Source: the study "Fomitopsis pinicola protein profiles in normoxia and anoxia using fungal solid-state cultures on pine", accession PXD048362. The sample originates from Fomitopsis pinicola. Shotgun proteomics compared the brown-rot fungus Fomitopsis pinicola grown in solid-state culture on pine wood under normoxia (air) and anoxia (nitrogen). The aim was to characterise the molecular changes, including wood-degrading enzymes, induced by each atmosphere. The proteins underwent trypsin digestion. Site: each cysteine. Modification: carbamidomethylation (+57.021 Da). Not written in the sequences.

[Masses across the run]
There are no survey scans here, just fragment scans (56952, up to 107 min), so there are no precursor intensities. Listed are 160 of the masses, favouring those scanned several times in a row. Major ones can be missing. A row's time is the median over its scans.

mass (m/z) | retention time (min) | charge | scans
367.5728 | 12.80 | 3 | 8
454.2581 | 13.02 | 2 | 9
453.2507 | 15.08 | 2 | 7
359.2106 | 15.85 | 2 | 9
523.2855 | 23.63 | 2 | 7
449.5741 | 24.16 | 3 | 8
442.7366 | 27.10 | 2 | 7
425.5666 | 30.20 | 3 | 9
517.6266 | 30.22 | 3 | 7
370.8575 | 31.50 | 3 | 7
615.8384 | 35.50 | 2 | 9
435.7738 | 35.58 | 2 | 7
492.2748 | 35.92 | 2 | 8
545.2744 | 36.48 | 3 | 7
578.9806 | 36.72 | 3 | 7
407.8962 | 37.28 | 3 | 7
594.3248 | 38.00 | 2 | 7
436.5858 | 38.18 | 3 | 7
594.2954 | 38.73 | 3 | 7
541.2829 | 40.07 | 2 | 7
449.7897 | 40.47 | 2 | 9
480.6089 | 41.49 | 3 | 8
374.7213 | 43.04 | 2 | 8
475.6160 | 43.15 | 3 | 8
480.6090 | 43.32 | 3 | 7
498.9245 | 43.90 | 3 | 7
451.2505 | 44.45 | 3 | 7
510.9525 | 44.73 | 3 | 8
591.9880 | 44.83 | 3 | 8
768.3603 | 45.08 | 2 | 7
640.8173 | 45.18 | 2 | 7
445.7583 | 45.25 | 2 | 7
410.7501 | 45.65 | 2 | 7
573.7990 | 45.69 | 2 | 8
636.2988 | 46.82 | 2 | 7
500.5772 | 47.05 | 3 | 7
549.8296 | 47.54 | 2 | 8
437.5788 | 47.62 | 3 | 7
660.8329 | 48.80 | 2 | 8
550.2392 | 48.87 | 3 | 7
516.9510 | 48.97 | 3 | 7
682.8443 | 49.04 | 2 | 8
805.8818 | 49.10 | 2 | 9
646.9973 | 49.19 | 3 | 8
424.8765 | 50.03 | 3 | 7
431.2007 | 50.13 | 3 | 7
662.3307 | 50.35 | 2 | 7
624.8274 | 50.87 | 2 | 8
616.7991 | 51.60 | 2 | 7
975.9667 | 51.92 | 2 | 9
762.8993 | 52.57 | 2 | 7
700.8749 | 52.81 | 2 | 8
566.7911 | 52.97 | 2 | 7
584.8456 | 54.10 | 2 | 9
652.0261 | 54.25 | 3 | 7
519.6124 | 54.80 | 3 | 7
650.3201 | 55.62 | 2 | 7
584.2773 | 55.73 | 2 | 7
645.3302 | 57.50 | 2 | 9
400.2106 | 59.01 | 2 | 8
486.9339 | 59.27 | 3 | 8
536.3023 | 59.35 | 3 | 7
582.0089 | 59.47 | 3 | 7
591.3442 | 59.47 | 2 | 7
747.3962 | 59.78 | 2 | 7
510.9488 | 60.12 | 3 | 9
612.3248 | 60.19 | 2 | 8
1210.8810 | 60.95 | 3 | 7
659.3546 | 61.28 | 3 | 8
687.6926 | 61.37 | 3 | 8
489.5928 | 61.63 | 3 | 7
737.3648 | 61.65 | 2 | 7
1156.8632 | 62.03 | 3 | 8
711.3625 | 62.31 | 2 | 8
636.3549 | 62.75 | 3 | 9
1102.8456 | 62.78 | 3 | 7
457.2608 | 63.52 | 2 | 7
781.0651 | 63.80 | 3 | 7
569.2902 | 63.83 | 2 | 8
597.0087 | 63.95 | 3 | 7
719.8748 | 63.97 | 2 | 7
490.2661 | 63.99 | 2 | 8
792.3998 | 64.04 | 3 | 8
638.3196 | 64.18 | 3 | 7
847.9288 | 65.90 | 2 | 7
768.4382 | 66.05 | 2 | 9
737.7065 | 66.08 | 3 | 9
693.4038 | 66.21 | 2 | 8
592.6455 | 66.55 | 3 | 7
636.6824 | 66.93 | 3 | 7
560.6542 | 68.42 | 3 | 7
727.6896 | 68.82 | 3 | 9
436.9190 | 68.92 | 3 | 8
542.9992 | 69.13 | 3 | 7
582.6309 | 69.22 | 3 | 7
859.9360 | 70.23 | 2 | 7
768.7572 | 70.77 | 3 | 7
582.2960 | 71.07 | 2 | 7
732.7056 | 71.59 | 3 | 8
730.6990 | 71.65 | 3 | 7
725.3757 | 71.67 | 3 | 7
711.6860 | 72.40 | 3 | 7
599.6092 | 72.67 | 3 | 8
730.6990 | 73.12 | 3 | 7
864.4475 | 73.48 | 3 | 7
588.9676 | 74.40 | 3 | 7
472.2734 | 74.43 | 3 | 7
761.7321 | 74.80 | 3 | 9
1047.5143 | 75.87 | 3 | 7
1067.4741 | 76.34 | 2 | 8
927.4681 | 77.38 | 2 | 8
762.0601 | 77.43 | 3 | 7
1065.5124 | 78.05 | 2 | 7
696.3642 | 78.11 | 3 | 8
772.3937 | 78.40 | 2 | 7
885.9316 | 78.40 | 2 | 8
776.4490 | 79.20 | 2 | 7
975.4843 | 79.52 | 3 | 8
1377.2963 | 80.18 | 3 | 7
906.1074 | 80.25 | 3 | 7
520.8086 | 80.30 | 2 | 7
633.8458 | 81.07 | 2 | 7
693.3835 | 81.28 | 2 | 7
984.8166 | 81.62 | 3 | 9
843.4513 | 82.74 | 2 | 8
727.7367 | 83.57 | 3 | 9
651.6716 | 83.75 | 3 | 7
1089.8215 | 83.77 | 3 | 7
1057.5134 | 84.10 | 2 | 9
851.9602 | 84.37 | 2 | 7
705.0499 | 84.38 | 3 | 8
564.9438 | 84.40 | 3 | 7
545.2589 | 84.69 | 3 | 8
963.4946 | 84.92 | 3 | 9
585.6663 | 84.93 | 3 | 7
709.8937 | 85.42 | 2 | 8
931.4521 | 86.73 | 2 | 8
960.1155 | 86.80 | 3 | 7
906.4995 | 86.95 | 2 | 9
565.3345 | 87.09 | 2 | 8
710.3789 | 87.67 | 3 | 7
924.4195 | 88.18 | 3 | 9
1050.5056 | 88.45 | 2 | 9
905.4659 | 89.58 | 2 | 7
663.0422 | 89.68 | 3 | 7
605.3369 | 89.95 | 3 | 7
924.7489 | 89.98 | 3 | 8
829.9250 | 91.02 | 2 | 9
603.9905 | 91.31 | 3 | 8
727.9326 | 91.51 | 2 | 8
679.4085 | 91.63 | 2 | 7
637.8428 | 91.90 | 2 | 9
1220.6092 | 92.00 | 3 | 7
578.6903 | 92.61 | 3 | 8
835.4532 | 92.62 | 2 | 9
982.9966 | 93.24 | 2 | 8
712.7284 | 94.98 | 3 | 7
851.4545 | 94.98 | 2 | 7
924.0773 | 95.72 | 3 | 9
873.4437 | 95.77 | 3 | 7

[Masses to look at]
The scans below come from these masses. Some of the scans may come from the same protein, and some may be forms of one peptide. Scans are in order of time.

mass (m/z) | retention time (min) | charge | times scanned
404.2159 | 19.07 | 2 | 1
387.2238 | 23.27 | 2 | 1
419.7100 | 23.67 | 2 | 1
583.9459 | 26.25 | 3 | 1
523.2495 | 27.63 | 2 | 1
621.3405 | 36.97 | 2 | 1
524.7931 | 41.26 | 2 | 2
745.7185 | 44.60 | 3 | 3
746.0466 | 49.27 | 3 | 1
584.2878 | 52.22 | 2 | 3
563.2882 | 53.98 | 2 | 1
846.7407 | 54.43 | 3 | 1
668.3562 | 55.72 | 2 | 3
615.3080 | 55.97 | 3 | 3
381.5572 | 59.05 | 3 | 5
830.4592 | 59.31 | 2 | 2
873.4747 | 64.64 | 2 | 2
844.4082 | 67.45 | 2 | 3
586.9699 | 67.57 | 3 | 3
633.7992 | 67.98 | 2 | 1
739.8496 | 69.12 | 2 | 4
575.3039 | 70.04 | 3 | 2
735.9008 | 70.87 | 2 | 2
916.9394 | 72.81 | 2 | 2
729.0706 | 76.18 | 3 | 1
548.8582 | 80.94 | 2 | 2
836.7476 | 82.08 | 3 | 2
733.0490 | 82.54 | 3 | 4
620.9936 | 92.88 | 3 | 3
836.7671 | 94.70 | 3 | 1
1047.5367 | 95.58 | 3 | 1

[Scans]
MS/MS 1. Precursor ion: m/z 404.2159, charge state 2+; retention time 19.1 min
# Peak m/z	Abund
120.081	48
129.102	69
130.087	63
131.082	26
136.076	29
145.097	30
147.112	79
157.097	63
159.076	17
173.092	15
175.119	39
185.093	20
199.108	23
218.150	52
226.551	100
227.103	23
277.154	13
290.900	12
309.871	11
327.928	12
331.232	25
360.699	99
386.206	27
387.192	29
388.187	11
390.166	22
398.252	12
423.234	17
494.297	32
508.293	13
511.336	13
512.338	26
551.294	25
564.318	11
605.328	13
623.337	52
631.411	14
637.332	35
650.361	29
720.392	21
Match: SPEYLAK
Assignment confidence: firm, 99%
Source protein: Elongation factor 1-gamma (FOMPIDRAFT_1025472, S8DUG1, Fomitopsis schrenkii)
Ion assignments: 147.112 is y1 | 218.150 is y2 | 331.232 is y3 | 494.297 is y4 | 623.337 is y5 | 720.392 is y6 | 360.699 is y6++ | 185.093 is b2 | 129.102 is y1-H2O | 130.087 is y1-NH3 | 605.328 is y5-H2O | 157.097 is a2 | 199.108 is internal-PE-CO | 227.103 is internal-PE | 277.154 is internal-YL | 390.166 is internal-PEY | 136.076 is Y immonium

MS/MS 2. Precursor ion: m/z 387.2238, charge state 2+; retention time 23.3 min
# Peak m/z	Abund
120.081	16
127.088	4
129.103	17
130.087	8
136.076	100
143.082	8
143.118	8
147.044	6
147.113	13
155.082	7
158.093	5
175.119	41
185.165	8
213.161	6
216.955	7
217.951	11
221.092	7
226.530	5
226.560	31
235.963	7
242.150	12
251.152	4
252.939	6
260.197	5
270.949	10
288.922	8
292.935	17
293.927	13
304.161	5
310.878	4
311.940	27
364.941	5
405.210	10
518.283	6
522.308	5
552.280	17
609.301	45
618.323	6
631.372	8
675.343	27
Match: AAIEELK
Assignment confidence: tentative, 50%
Source protein: NAD-binding protein (FOMPIDRAFT_139945, S8FQ26, Fomitopsis schrenkii), if the peptide is right
Ion assignments: 147.113 is y1 | 260.197 is y2 | 518.283 is y4 | 631.372 is y5 | 143.082 is b2 | 129.103 is y1-H2O | 130.087 is y1-NH3

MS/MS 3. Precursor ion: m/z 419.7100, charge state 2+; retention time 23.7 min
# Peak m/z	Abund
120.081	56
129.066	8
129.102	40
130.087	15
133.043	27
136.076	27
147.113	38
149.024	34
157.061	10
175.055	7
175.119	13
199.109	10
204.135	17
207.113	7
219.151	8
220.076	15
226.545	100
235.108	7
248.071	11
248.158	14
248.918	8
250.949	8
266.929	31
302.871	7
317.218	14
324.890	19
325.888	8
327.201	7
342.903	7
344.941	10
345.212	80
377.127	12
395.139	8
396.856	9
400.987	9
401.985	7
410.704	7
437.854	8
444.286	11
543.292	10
Match: CSFVPTK
Assignment confidence: firm, 99%
Source protein: Pentulose kinase (FOMPIDRAFT_1116683, S8EF49, Fomitopsis schrenkii)
Ion assignments: 147.113 is y1 | 248.158 is y2 | 345.212 is y3 | 444.286 is y4 | 248.071 is b2 | 395.139 is b3 | 129.102 is y1-H2O | 130.087 is y1-NH3 | 327.201 is y3-H2O | 377.127 is b3-H2O | 133.043 is a1 | 220.076 is a2 | 410.704 is precursor-H2O++ | 199.109 is internal-PT | 207.113 is internal-SF-CO | 235.108 is internal-SF | 120.081 is F immonium

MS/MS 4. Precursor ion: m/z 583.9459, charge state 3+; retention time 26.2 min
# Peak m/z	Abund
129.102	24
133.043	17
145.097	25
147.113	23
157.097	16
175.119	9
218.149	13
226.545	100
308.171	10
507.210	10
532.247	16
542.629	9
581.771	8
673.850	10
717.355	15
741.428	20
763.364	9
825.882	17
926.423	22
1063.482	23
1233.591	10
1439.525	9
Match: VGCSIAVHYNADSSAAK
Assignment confidence: firm, 99%
Source protein: NAD-binding protein (FOMPIDRAFT_158748, S8DZD4, Fomitopsis schrenkii)
Ion assignments: 147.113 is y1 | 218.149 is y2 | 145.097 is y3++ | 763.364 is y8 | 926.423 is y9 | 1063.482 is y10 | 532.247 is y10++ | 581.771 is y11++ | 1233.591 is y12 | 673.850 is y13++ | 717.355 is y14++ | 825.882 is y16++ | 157.097 is b2 | 129.102 is a2 | 308.171 is internal-AVH | 133.043 is C(cam) immonium

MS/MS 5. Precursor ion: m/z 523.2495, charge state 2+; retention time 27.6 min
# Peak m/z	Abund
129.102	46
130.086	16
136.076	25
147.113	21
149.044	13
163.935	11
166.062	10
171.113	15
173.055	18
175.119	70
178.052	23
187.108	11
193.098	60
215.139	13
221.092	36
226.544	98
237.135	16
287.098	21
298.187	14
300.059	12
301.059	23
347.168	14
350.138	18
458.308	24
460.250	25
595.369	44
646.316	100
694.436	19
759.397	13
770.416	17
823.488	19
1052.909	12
Match: GDNLGEIGDR
Assignment confidence: firm, 99%
Source protein: Pentulose kinase (FOMPIDRAFT_1116683, S8EF49, Fomitopsis schrenkii)
Ion assignments: 175.119 is y1 | 347.168 is y3 | 460.250 is y4 | 646.316 is y6 | 759.397 is y7 | 173.055 is b2 | 287.098 is b3

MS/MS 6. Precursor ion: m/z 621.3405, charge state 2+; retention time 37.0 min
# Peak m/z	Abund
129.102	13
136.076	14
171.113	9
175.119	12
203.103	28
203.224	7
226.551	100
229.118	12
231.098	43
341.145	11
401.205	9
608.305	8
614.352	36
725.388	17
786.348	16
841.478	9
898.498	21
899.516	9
Match: TELGVQPAGEIK
Assignment confidence: good, 90%
Source protein: NmrA-like domain-containing protein (FOMPIDRAFT_1025493, S8DYP4, Fomitopsis schrenkii)
Ion assignments: 614.352 is y6 | 841.478 is y8 | 898.498 is y9 | 231.098 is b2 | 401.205 is b4 | 725.388 is b7 | 129.102 is y1-H2O | 203.103 is a2 | 171.113 is internal-LG

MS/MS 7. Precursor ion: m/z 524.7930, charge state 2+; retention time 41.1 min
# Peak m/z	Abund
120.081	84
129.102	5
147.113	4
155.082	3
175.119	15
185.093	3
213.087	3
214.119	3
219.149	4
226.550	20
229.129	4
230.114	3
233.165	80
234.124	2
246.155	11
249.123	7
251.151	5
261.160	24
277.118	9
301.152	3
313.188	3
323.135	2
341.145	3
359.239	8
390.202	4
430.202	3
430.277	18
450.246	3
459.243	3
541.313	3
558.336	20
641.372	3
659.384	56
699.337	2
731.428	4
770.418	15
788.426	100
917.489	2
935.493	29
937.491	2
Match: LFETQAIAR
Assignment confidence: firm, 99%
Source protein: Elongation factor 1-gamma (FOMPIDRAFT_1025472, S8DUG1, Fomitopsis schrenkii)
Ion assignments: 175.119 is y1 | 246.155 is y2 | 359.239 is y3 | 430.277 is y4 | 558.336 is y5 | 659.384 is y6 | 788.426 is y7 | 935.493 is y8 | 261.160 is b2 | 390.202 is b3 | 229.129 is y2-NH3 | 541.313 is y5-NH3 | 641.372 is y6-H2O | 770.418 is y7-H2O | 917.489 is y8-H2O | 459.243 is y8-H2O++ | 233.165 is a2 | 230.114 is internal-TQ | 249.123 is internal-FE-CO | 277.118 is internal-FE | 301.152 is internal-TQA | 313.188 is internal-QAI | 120.081 is F immonium

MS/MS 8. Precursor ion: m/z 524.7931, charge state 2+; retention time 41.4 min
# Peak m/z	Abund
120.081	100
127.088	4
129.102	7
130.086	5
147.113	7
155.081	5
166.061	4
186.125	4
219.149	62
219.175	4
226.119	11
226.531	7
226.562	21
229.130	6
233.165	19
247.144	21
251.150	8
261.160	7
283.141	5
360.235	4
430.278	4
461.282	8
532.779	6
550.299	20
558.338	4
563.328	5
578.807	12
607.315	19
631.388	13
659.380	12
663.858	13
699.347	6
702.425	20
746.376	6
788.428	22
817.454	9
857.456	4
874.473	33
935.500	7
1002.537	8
Same precursor as scan 7 and at about the same time. Recurring here: that scan's b2, y4, y5, y6, y7 and y8.
Match: LFETQAIAR
Assignment confidence: firm, 99%
Source protein: Elongation factor 1-gamma (FOMPIDRAFT_1025472, S8DUG1, Fomitopsis schrenkii)
Ion assignments: 430.278 is y4 | 558.338 is y5 | 659.380 is y6 | 788.428 is y7 | 935.500 is y8 | 261.160 is b2 | 874.473 is b8 | 229.130 is y2-NH3 | 233.165 is a2 | 120.081 is F immonium

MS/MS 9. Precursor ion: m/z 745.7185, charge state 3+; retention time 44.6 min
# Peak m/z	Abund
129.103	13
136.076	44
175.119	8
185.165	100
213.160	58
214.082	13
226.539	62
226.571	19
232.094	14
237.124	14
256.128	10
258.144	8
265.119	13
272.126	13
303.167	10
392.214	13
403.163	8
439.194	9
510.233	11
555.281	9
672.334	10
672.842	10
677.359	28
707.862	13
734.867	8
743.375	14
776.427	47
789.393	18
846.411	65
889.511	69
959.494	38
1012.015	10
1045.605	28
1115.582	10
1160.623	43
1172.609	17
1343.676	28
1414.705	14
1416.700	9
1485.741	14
Match: VIYTSSVAAGNGGVIGPHYASSK
Assignment confidence: firm, 99%
Source protein: NAD-binding protein (FOMPIDRAFT_158748, S8DZD4, Fomitopsis schrenkii)
Ion assignments: 392.214 is y4 | 555.281 is y5 | 789.393 is y7 | 846.411 is y8 | 959.494 is y9 | 1115.582 is y11 | 1172.609 is y12 | 1343.676 is y14 | 672.334 is y14++ | 1414.705 is y15 | 707.862 is y15++ | 1485.741 is y16 | 743.375 is y16++ | 213.160 is b2 | 129.103 is y1-H2O | 303.167 is y3-H2O | 734.867 is y16-NH3++ | 185.165 is a2 | 237.124 is internal-YT-CO | 258.144 is internal-SVA | 265.119 is internal-YT | 136.076 is Y immonium | 672.842 is y14++ 13C
Probable co-eluting peptide: SSGVDGVIVSNTTVR (2+, m/z 745.89): 175.119 is y1 | 232.094 is b3 | 677.359 is y6 | 776.427 is y7 | 889.511 is y8 | 1045.605 is y10 | 1160.623 is y11

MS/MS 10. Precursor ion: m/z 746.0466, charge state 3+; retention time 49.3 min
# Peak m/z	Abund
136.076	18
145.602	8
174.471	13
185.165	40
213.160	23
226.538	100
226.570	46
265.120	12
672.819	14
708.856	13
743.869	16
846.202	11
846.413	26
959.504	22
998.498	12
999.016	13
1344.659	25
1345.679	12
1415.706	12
Against scan 9, the neutral mass is about 0.98 Da heavier. Recurring here: scan 9's b2, y8 and y9. Shifted by that mass, divided by the ion's charge: scan 9's y14 to 1344.659, y15 to 1415.706, y16++ to 743.869.
Match: VIYTSSVAAGN(+0.98)GGVIGPHYASSK
Assignment confidence: good, 85%
Source protein: NAD-binding protein (FOMPIDRAFT_158748, S8DZD4, Fomitopsis schrenkii)
Ion assignments: 846.413 is y8 | 959.504 is y9 | 1344.659 is y14 | 1415.706 is y15 | 743.869 is y16++ | 213.160 is b2 | 185.165 is a2 | 265.120 is internal-YT | 136.076 is Y immonium

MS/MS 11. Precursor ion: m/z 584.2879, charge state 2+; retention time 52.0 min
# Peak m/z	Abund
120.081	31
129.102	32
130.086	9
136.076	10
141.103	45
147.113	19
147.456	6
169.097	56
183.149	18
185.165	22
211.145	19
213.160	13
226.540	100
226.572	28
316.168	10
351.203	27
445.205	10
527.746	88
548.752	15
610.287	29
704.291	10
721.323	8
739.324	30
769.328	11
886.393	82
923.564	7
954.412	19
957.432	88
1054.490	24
Match: IPAFEGSDGFK
Assignment confidence: firm, 99%
Source protein: Elongation factor 1-gamma (FOMPIDRAFT_1025472, S8DUG1, Fomitopsis schrenkii)
Ion assignments: 147.113 is y1 | 351.203 is y3 | 610.287 is y6 | 739.324 is y7 | 886.393 is y8 | 957.432 is y9 | 1054.490 is y10 | 527.746 is y10++ | 211.145 is b2 | 129.102 is y1-H2O | 130.086 is y1-NH3 | 721.323 is y7-H2O | 183.149 is a2 | 141.103 is internal-PA-CO | 169.097 is internal-PA | 316.168 is internal-PAF | 120.081 is F immonium

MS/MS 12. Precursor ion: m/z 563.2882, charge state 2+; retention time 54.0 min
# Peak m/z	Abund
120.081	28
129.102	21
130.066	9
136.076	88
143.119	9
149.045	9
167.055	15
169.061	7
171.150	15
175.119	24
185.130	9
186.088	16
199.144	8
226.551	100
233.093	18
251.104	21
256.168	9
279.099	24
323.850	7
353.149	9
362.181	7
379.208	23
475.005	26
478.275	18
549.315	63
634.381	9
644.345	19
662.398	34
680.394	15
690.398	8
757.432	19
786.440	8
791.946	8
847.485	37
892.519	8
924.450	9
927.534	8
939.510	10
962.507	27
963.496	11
Match: YDGQIAVFGR
Assignment confidence: firm, 99%
Source protein: Ubiquitin-activating enzyme E1 1 (FOMPIDRAFT_1022284, S8EFE0, Fomitopsis schrenkii)
Ion assignments: 175.119 is y1 | 379.208 is y3 | 478.275 is y4 | 549.315 is y5 | 662.398 is y6 | 847.485 is y8 | 962.507 is y9 | 279.099 is b2 | 362.181 is y3-NH3 | 251.104 is a2 | 185.130 is internal-IA | 186.088 is internal-GQ | 120.081 is F immonium | 136.076 is Y immonium

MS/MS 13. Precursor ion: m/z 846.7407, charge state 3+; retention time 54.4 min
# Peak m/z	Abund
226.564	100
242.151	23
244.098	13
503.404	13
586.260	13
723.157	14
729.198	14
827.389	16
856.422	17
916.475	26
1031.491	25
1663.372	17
Match: IQVNENEPVGQGGGGADGGDANELLK
Assignment confidence: tentative, 60%
Source protein: Ubiquitin-activating enzyme E1 1 (FOMPIDRAFT_1022284, S8EFE0, Fomitopsis schrenkii), if the peptide is right
Ion assignments: 916.475 is y9 | 1031.491 is y10 | 856.422 is y19++ | 242.151 is b2 | 827.389 is b7

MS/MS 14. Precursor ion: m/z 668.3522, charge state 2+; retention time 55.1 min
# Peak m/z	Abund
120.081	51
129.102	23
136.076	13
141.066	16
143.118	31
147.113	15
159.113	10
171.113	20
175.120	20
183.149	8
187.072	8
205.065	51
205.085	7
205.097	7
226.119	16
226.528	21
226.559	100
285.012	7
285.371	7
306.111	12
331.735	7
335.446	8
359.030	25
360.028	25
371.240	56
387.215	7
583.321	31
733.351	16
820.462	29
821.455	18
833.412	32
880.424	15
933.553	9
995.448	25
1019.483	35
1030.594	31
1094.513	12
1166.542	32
Match: M(+15.99)GTPLPTQSFIK
Assignment confidence: good, 90%
Source protein: Phosphomannomutase (FOMPIDRAFT_1060049, S8E8F7, Fomitopsis schrenkii)
Ion assignments: 147.113 is y1 | 820.462 is y7 | 933.553 is y8 | 1030.594 is y9 | 205.065 is b2 | 306.111 is b3 | 129.102 is y1-H2O | 141.066 is b2-CH4SO | 120.081 is F immonium
Probable co-eluting peptide: AVFGESYPDPVR (2+, m/z 668.83): 171.113 is b2 | 175.120 is y1 | 371.240 is y3 | 583.321 is y5 | 833.412 is y7 | 1019.483 is y9 | 1166.542 is y10

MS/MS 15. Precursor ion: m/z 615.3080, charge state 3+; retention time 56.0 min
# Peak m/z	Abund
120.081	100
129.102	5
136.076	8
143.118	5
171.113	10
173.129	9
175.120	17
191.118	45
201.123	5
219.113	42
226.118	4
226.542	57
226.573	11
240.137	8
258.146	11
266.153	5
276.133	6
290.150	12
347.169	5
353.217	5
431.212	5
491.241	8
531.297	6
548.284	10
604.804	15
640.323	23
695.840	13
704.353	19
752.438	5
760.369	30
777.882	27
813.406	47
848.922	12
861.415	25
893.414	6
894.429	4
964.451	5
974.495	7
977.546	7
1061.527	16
Match: FAAFQANLATYDEARR
Assignment confidence: firm, 99%
Source protein: NAD-binding protein (FOMPIDRAFT_158748, S8DZD4, Fomitopsis schrenkii)
Ion assignments: 175.120 is y1 | 531.297 is y4 | 266.153 is y4++ | 491.241 is y8++ | 604.804 is y10++ | 640.323 is y11++ | 704.353 is y12++ | 777.882 is y13++ | 813.406 is y14++ | 848.922 is y15++ | 219.113 is b2 | 290.150 is b3 | 893.414 is y7-NH3 | 964.451 is y8-NH3 | 695.840 is y12-NH3++ | 191.118 is a2 | 276.133 is internal-FQ | 347.169 is internal-AFQ | 120.081 is F immonium | 136.076 is Y immonium

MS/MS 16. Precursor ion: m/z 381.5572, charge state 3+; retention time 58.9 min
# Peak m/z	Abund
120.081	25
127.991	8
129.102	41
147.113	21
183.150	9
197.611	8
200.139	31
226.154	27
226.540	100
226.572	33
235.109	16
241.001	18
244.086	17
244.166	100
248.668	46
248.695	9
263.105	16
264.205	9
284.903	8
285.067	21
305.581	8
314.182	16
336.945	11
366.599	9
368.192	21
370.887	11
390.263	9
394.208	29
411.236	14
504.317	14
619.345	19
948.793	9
Match: AKNPLDFLPK
Assignment confidence: firm, 99%
Source protein: Elongation factor 1-gamma (FOMPIDRAFT_1025472, S8DUG1, Fomitopsis schrenkii)
Ion assignments: 147.113 is y1 | 244.166 is y2 | 504.317 is y4 | 619.345 is y5 | 200.139 is b2 | 314.182 is b3 | 411.236 is b4 | 129.102 is y1-H2O | 226.154 is y2-H2O | 394.208 is b4-NH3 | 197.611 is b4-NH3++ | 120.081 is F immonium

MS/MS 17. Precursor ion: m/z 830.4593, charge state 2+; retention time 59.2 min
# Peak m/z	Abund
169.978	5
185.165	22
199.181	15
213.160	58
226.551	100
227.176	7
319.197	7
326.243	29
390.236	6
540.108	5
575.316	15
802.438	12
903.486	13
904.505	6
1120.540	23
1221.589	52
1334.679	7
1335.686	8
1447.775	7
Match: LVLITGCTGGIGQATAK
Assignment confidence: firm, 99%
Source protein: NAD-binding protein (FOMPIDRAFT_158748, S8DZD4, Fomitopsis schrenkii)
Ion assignments: 319.197 is y3 | 390.236 is y4 | 575.316 is y6 | 802.438 is y9 | 903.486 is y10 | 1120.540 is y12 | 1221.589 is y13 | 1334.679 is y14 | 1447.775 is y15 | 213.160 is b2 | 326.243 is b3 | 185.165 is a2 | 199.181 is internal-LI-CO | 227.176 is internal-LI | 1335.686 is y14 13C

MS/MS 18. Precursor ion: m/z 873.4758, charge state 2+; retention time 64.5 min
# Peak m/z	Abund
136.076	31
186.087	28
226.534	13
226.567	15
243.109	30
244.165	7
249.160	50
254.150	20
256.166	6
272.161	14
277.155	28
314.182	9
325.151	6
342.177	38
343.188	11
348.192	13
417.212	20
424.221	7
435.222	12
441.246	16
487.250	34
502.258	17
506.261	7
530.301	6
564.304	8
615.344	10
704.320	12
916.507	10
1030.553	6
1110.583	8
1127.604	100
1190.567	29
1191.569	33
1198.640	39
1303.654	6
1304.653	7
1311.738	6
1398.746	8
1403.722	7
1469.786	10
Match: YIASLAPNSTLLGSNPK
Assignment confidence: firm, 99%
Source protein: Elongation factor 1-gamma (FOMPIDRAFT_1025472, S8DUG1, Fomitopsis schrenkii)
Ion assignments: 244.165 is y2 | 502.258 is y5 | 615.344 is y6 | 916.507 is y9 | 1030.553 is y10 | 1127.604 is y11 | 564.304 is y11++ | 1198.640 is y12 | 1311.738 is y13 | 1398.746 is y14 | 1469.786 is y15 | 277.155 is b2 | 348.192 is b3 | 435.222 is b4 | 1110.583 is y11-NH3 | 417.212 is b4-H2O | 530.301 is b5-H2O | 249.160 is a2 | 254.150 is internal-IAS-H2O | 272.161 is internal-IAS | 136.076 is Y immonium

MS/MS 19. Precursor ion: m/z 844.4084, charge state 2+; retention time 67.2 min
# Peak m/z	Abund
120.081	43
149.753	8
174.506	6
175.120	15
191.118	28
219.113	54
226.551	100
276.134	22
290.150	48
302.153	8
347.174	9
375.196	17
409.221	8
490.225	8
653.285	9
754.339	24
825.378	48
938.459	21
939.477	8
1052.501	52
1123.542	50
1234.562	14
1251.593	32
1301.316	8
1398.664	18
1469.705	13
Compared with scan 15, this peptide measures about 156.10 Da lighter. The peaks in common include that scan's b2, b3 and y1. Shifted by that mass: that scan's y4 to 375.196 (y3 here).
Match: FAAFQANLATYDEAR
Assignment confidence: firm, 99%
Source protein: NAD-binding protein (FOMPIDRAFT_158748, S8DZD4, Fomitopsis schrenkii)
Ion assignments: 175.120 is y1 | 375.196 is y3 | 490.225 is y4 | 653.285 is y5 | 754.339 is y6 | 825.378 is y7 | 938.459 is y8 | 1052.501 is y9 | 1123.542 is y10 | 1251.593 is y11 | 1398.664 is y12 | 1469.705 is y13 | 219.113 is b2 | 290.150 is b3 | 1234.562 is y11-NH3 | 191.118 is a2 | 276.134 is internal-FQ | 347.174 is internal-AFQ | 120.081 is F immonium

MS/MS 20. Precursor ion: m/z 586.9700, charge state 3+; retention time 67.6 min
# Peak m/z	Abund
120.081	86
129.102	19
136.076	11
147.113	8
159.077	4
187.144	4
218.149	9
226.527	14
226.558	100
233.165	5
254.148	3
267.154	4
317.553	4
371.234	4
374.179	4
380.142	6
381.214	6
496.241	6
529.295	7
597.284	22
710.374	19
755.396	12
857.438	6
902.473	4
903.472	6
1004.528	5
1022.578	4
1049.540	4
Match: ASLKEPEFFITDYAK
Assignment confidence: firm, 99%
Source protein: Ubiquitin-activating enzyme E1 1 (FOMPIDRAFT_1022284, S8EFE0, Fomitopsis schrenkii)
Ion assignments: 147.113 is y1 | 218.149 is y2 | 381.214 is y3 | 496.241 is y4 | 597.284 is y5 | 710.374 is y6 | 857.438 is y7 | 1004.528 is y8 | 159.077 is b2 | 529.295 is b5 | 755.396 is b7 | 902.473 is b8 | 1049.540 is b9 | 129.102 is y1-H2O | 254.148 is b3-H2O | 120.081 is F immonium | 136.076 is Y immonium

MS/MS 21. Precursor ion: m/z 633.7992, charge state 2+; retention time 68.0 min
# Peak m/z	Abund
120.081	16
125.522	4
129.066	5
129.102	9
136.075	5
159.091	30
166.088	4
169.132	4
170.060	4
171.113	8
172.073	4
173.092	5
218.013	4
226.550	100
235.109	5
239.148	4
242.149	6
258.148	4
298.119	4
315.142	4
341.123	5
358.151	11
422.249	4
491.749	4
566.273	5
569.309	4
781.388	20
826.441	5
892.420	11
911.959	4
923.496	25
Match: NGWQPDFFQK
Assignment confidence: good, 90%
Source protein: Pentulose kinase (FOMPIDRAFT_1116683, S8EF49, Fomitopsis schrenkii)
Ion assignments: 569.309 is y4 | 781.388 is y6 | 172.073 is b2 | 358.151 is b3 | 129.102 is y1-H2O | 258.148 is y2-NH3 | 892.420 is y7-NH3 | 341.123 is b3-NH3 | 120.081 is F immonium | 159.091 is W immonium

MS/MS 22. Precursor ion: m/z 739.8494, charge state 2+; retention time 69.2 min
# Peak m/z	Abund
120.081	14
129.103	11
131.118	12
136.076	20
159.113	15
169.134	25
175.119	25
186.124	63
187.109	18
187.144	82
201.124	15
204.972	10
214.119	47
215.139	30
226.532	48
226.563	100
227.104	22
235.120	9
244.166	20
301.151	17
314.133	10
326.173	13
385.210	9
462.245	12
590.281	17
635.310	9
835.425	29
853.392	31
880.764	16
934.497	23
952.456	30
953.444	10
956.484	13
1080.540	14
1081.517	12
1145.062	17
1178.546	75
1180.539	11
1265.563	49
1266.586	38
Match: NVSPEVFEDTWR
Assignment confidence: firm, 99%
Source protein: NAD-binding protein (FOMPIDRAFT_158748, S8DZD4, Fomitopsis schrenkii)
Ion assignments: 175.119 is y1 | 462.245 is y3 | 853.392 is y6 | 952.456 is y7 | 1178.546 is y9 | 214.119 is b2 | 301.151 is b3 | 186.124 is a2 | 314.133 is internal-SPE | 326.173 is internal-PEV | 120.081 is F immonium

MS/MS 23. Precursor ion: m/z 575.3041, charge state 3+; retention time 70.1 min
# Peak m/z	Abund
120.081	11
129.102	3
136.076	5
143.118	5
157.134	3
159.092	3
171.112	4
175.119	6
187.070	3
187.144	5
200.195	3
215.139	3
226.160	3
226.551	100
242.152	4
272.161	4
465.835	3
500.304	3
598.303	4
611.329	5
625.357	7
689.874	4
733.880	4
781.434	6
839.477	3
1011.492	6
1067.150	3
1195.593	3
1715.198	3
Match: GSITGLALDDGLHDLAR
Assignment confidence: good, 90%
Source protein: Pentulose kinase (FOMPIDRAFT_1116683, S8EF49, Fomitopsis schrenkii)
Ion assignments: 175.119 is y1 | 611.329 is y5 | 781.434 is y7 | 1011.492 is y9 | 1195.593 is y11 | 598.303 is y11++ | 733.880 is y14++

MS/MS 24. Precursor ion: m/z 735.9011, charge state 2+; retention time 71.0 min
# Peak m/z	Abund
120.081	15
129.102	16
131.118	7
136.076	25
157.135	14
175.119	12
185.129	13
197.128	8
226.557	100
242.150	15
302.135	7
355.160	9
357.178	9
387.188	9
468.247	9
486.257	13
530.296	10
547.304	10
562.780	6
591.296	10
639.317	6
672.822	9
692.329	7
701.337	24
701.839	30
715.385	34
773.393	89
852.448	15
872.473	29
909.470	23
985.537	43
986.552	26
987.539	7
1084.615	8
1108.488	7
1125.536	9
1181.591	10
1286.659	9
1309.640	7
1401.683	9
Match: IADSVLVPEFQPR
Assignment confidence: firm, 99%
Source protein: Ubiquitin-activating enzyme E1 1 (FOMPIDRAFT_1022284, S8EFE0, Fomitopsis schrenkii)
Ion assignments: 175.119 is y1 | 547.304 is y4 | 773.393 is y6 | 872.473 is y7 | 985.537 is y8 | 1084.615 is y9 | 1286.659 is y11 | 185.129 is b2 | 387.188 is b4 | 486.257 is b5 | 468.247 is b5-H2O | 157.135 is a2 | 302.135 is internal-DSV | 120.081 is F immonium

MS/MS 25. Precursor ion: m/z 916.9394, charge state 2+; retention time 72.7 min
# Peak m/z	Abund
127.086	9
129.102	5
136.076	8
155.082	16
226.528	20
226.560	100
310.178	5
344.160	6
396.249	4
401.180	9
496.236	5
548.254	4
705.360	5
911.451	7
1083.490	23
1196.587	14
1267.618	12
Match: GPYTFAIGDTSNLGEYK
Assignment confidence: good, 90%
Source protein: Ubiquitin-activating enzyme E1 1 (FOMPIDRAFT_1022284, S8EFE0, Fomitopsis schrenkii)
Ion assignments: 310.178 is y2 | 496.236 is y4 | 911.451 is y8 | 1083.490 is y10 | 1196.587 is y11 | 1267.618 is y12 | 155.082 is b2 | 129.102 is y1-H2O | 705.360 is y6-H2O | 401.180 is b4-H2O | 548.254 is b5-H2O | 127.086 is a2 | 136.076 is Y immonium

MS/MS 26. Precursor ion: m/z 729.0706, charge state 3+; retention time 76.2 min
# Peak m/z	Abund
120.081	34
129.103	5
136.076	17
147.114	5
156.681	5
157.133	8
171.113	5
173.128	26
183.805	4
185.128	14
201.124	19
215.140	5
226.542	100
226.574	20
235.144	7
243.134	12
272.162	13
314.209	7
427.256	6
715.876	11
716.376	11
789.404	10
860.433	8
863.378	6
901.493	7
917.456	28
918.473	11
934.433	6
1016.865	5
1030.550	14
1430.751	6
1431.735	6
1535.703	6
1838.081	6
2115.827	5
Match: SIAIVVTAPGKVDETVEDLTK
Assignment confidence: tentative, 60%
Source protein: Mitochondrial presequence protease (FOMPIDRAFT_1028257, S8EFR6, Fomitopsis schrenkii), if the peptide is right
Ion assignments: 147.114 is y1 | 1430.751 is y13 | 715.876 is y13++ | 201.124 is b2 | 272.162 is b3 | 129.103 is y1-H2O | 917.456 is y8-NH3 | 173.128 is a2 | 716.376 is y13++ 13C

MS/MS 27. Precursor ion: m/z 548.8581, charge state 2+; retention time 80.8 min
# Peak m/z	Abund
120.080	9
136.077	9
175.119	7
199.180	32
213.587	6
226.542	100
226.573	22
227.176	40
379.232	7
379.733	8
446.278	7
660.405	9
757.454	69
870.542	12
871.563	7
Match: LLLPTILASR
Assignment confidence: firm, 99%
Source protein: NAD-binding protein (FOMPIDRAFT_139945, S8FQ26, Fomitopsis schrenkii)
Ion assignments: 175.119 is y1 | 446.278 is y4 | 660.405 is y6 | 757.454 is y7 | 379.232 is y7++ | 870.542 is y8 | 227.176 is b2 | 199.180 is a2

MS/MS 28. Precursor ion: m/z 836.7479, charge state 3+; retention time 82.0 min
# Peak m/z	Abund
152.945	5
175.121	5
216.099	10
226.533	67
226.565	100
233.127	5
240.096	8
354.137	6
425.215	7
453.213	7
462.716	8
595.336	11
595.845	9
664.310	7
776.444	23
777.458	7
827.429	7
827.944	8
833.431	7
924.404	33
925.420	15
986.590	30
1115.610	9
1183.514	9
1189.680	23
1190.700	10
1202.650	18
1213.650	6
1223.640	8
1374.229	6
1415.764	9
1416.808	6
Match: TNVGTHFLLTQLCVPYMEEQK
Assignment confidence: tentative, 55%
Source protein: NAD-binding protein (FOMPIDRAFT_158748, S8DZD4, Fomitopsis schrenkii), if the peptide is right
Ion assignments: 664.310 is y5 | 924.404 is y7 | 462.716 is y7++ | 1183.514 is y9 | 216.099 is b2

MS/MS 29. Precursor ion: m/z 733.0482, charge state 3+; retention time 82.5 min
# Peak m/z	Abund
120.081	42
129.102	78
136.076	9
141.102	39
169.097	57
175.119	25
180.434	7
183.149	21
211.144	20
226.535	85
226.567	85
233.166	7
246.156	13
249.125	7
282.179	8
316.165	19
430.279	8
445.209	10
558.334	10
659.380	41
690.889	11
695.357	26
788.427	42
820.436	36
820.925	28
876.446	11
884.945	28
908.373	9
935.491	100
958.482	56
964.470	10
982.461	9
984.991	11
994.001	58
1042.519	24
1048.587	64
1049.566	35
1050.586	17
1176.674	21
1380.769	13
Compared with scan 11, this peptide measures about 1029.56 Da heavier. Recurring here: that scan's b2. Shifted by that mass, divided by the ion's charge: that scan's y1 to 1176.674 (y10 here), y3 to 1380.769 (y12 here), y10++ to 1042.519 (y19++ here).
Match: IPAFEGSDGFKLFETQAIAR
Assignment confidence: firm, 99%
Source protein: Elongation factor 1-gamma (FOMPIDRAFT_1025472, S8DUG1, Fomitopsis schrenkii)
Ion assignments: 175.119 is y1 | 246.156 is y2 | 430.279 is y4 | 558.334 is y5 | 659.380 is y6 | 788.427 is y7 | 935.491 is y8 | 1048.587 is y9 | 1176.674 is y10 | 1380.769 is y12 | 690.889 is y12++ | 820.436 is y15++ | 884.945 is y16++ | 958.482 is y17++ | 994.001 is y18++ | 1042.519 is y19++ | 695.357 is y19+++ | 211.144 is b2 | 282.179 is b3 | 876.446 is y16-NH3++ | 984.991 is y18-H2O++ | 183.149 is a2 | 141.102 is internal-PA-CO | 169.097 is internal-PA | 316.165 is internal-PAF | 445.209 is internal-PAFE | 120.081 is F immonium

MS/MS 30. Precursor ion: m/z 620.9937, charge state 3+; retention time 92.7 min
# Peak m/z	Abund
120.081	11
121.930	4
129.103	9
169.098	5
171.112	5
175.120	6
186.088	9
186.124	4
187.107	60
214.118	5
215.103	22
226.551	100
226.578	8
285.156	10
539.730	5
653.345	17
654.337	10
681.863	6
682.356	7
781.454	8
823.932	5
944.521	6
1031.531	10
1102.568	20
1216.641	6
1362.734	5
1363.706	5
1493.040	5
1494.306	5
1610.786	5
Match: DVANVFLASYKPFFSR
Assignment confidence: good, 90%
Source protein: NmrA-like domain-containing protein (FOMPIDRAFT_1025493, S8DYP4, Fomitopsis schrenkii)
Ion assignments: 175.120 is y1 | 653.345 is y5 | 1031.531 is y8 | 1102.568 is y9 | 1362.734 is y11 | 681.863 is y11++ | 823.932 is y14++ | 215.103 is b2 | 187.107 is a2 | 171.112 is internal-VA | 186.088 is internal-AN | 186.124 is internal-NV-CO | 214.118 is internal-NV | 285.156 is internal-VAN | 120.081 is F immonium

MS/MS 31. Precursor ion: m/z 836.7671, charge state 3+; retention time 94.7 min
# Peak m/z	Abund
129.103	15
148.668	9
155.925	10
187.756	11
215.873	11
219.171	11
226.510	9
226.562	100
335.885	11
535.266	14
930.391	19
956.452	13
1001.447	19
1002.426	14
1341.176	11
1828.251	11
Match: LGKPNEMADIVLLLASNGYM(+15.99)TNK
Assignment confidence: tentative, 60%
Source protein: NAD-binding protein (FOMPIDRAFT_158748, S8DZD4, Fomitopsis schrenkii), if the peptide is right
Ion assignments: 930.391 is y8 | 1001.447 is y9 | 956.452 is b9 | 535.266 is b10++ | 129.103 is y1-H2O

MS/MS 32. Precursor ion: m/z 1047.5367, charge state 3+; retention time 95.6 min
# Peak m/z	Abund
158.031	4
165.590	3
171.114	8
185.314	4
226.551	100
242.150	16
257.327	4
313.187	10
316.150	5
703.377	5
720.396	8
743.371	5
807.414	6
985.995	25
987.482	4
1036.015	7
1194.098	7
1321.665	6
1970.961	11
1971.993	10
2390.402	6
Match: AVAAWSGLSLDVPSGFVFGETNKSPEYLAK
Assignment confidence: tentative, 60%
Source protein: Elongation factor 1-gamma (FOMPIDRAFT_1025472, S8DUG1, Fomitopsis schrenkii), if the peptide is right
Ion assignments: 720.396 is y6 | 807.414 is y7 | 1970.961 is y18 | 985.995 is y18++ | 1321.665 is y25++ | 171.114 is b2 | 242.150 is b3 | 313.187 is b4 | 703.377 is y6-NH3 | 316.150 is internal-SLD

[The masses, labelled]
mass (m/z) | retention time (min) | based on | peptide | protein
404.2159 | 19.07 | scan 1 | SPEYLAK | Elongation factor 1-gamma (S8DUG1)
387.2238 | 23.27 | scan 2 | AAIEELK (uncertain) | NAD-binding protein (S8FQ26), if the peptide is right
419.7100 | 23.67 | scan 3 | CSFVPTK | Pentulose kinase (S8EF49)
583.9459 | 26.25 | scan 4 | VGCSIAVHYNADSSAAK | NAD-binding protein (S8DZD4)
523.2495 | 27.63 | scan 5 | GDNLGEIGDR | Pentulose kinase (S8EF49)
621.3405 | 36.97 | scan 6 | TELGVQPAGEIK | NmrA-like domain-containing protein (S8DYP4)
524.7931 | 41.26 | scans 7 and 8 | LFETQAIAR | Elongation factor 1-gamma (S8DUG1)
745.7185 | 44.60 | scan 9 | VIYTSSVAAGNGGVIGPHYASSK | NAD-binding protein (S8DZD4)
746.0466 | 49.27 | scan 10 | VIYTSSVAAGN(+0.98)GGVIGPHYASSK | NAD-binding protein (S8DZD4)
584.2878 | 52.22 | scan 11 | IPAFEGSDGFK | Elongation factor 1-gamma (S8DUG1)
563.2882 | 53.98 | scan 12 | YDGQIAVFGR | Ubiquitin-activating enzyme E1 1 (S8EFE0)
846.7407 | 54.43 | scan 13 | IQVNENEPVGQGGGGADGGDANELLK (uncertain) | Ubiquitin-activating enzyme E1 1 (S8EFE0), if the peptide is right
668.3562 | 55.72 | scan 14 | M(+15.99)GTPLPTQSFIK | Phosphomannomutase (S8E8F7)
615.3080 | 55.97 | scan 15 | FAAFQANLATYDEARR | NAD-binding protein (S8DZD4)
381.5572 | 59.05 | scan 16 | AKNPLDFLPK | Elongation factor 1-gamma (S8DUG1)
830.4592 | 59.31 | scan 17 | LVLITGCTGGIGQATAK | NAD-binding protein (S8DZD4)
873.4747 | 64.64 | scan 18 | YIASLAPNSTLLGSNPK | Elongation factor 1-gamma (S8DUG1)
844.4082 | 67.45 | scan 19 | FAAFQANLATYDEAR | NAD-binding protein (S8DZD4)
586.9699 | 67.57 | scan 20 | ASLKEPEFFITDYAK | Ubiquitin-activating enzyme E1 1 (S8EFE0)
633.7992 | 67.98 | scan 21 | NGWQPDFFQK | Pentulose kinase (S8EF49)
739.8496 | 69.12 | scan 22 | NVSPEVFEDTWR | NAD-binding protein (S8DZD4)
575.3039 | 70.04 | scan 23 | GSITGLALDDGLHDLAR | Pentulose kinase (S8EF49)
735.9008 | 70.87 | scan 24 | IADSVLVPEFQPR | Ubiquitin-activating enzyme E1 1 (S8EFE0)
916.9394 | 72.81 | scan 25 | GPYTFAIGDTSNLGEYK | Ubiquitin-activating enzyme E1 1 (S8EFE0)
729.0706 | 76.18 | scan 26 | SIAIVVTAPGKVDETVEDLTK (uncertain) | Mitochondrial presequence protease (S8EFR6), if the peptide is right
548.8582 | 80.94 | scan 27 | LLLPTILASR | NAD-binding protein (S8FQ26)
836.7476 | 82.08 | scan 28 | TNVGTHFLLTQLCVPYMEEQK (uncertain) | NAD-binding protein (S8DZD4), if the peptide is right
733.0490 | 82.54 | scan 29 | IPAFEGSDGFKLFETQAIAR | Elongation factor 1-gamma (S8DUG1)
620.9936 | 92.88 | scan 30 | DVANVFLASYKPFFSR | NmrA-like domain-containing protein (S8DYP4)
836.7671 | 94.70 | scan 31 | LGKPNEMADIVLLLASNGYM(+15.99)TNK (uncertain) | NAD-binding protein (S8DZD4), if the peptide is right
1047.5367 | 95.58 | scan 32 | AVAAWSGLSLDVPSGFVFGETNKSPEYLAK (uncertain) | Elongation factor 1-gamma (S8DUG1), if the peptide is right

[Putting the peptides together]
- Scans 1, 7, 8, 11, 16, 18 and 29: 6 peptides of Elongation factor 1-gamma (FOMPIDRAFT_1025472, S8DUG1, Fomitopsis schrenkii). These scans cover residues 44-50, 56-92 and 262-271 of its 421 residues. Scan 32 may belong here too.
- Scans 3, 5, 21 and 23: 4 peptides of Pentulose kinase (FOMPIDRAFT_1116683, S8EF49, Fomitopsis schrenkii). These scans cover residues 102-111, 195-211 and 418-434 of its 579 residues.
- Scans 4, 9, 10, 15, 17, 19 and 22: 6 peptides of NAD-binding protein (FOMPIDRAFT_158748, S8DZD4, Fomitopsis schrenkii). These scans cover residues 51-67, 72-88, 108-123, 157-168 and 193-215 of its 320 residues. Scans 28 and 31 may belong here too.
- Scans 6 and 30: 2 peptides of NmrA-like domain-containing protein (FOMPIDRAFT_1025493, S8DYP4, Fomitopsis schrenkii). These scans cover residues 24-39 and 242-253 of its 324 residues.
- Scans 12, 20, 24 and 25: 4 peptides of Ubiquitin-activating enzyme E1 1 (FOMPIDRAFT_1022284, S8EFE0, Fomitopsis schrenkii). These scans cover residues 237-253, 274-288, 406-415 and 746-758 of its 1008 residues. Scan 13 may belong here too.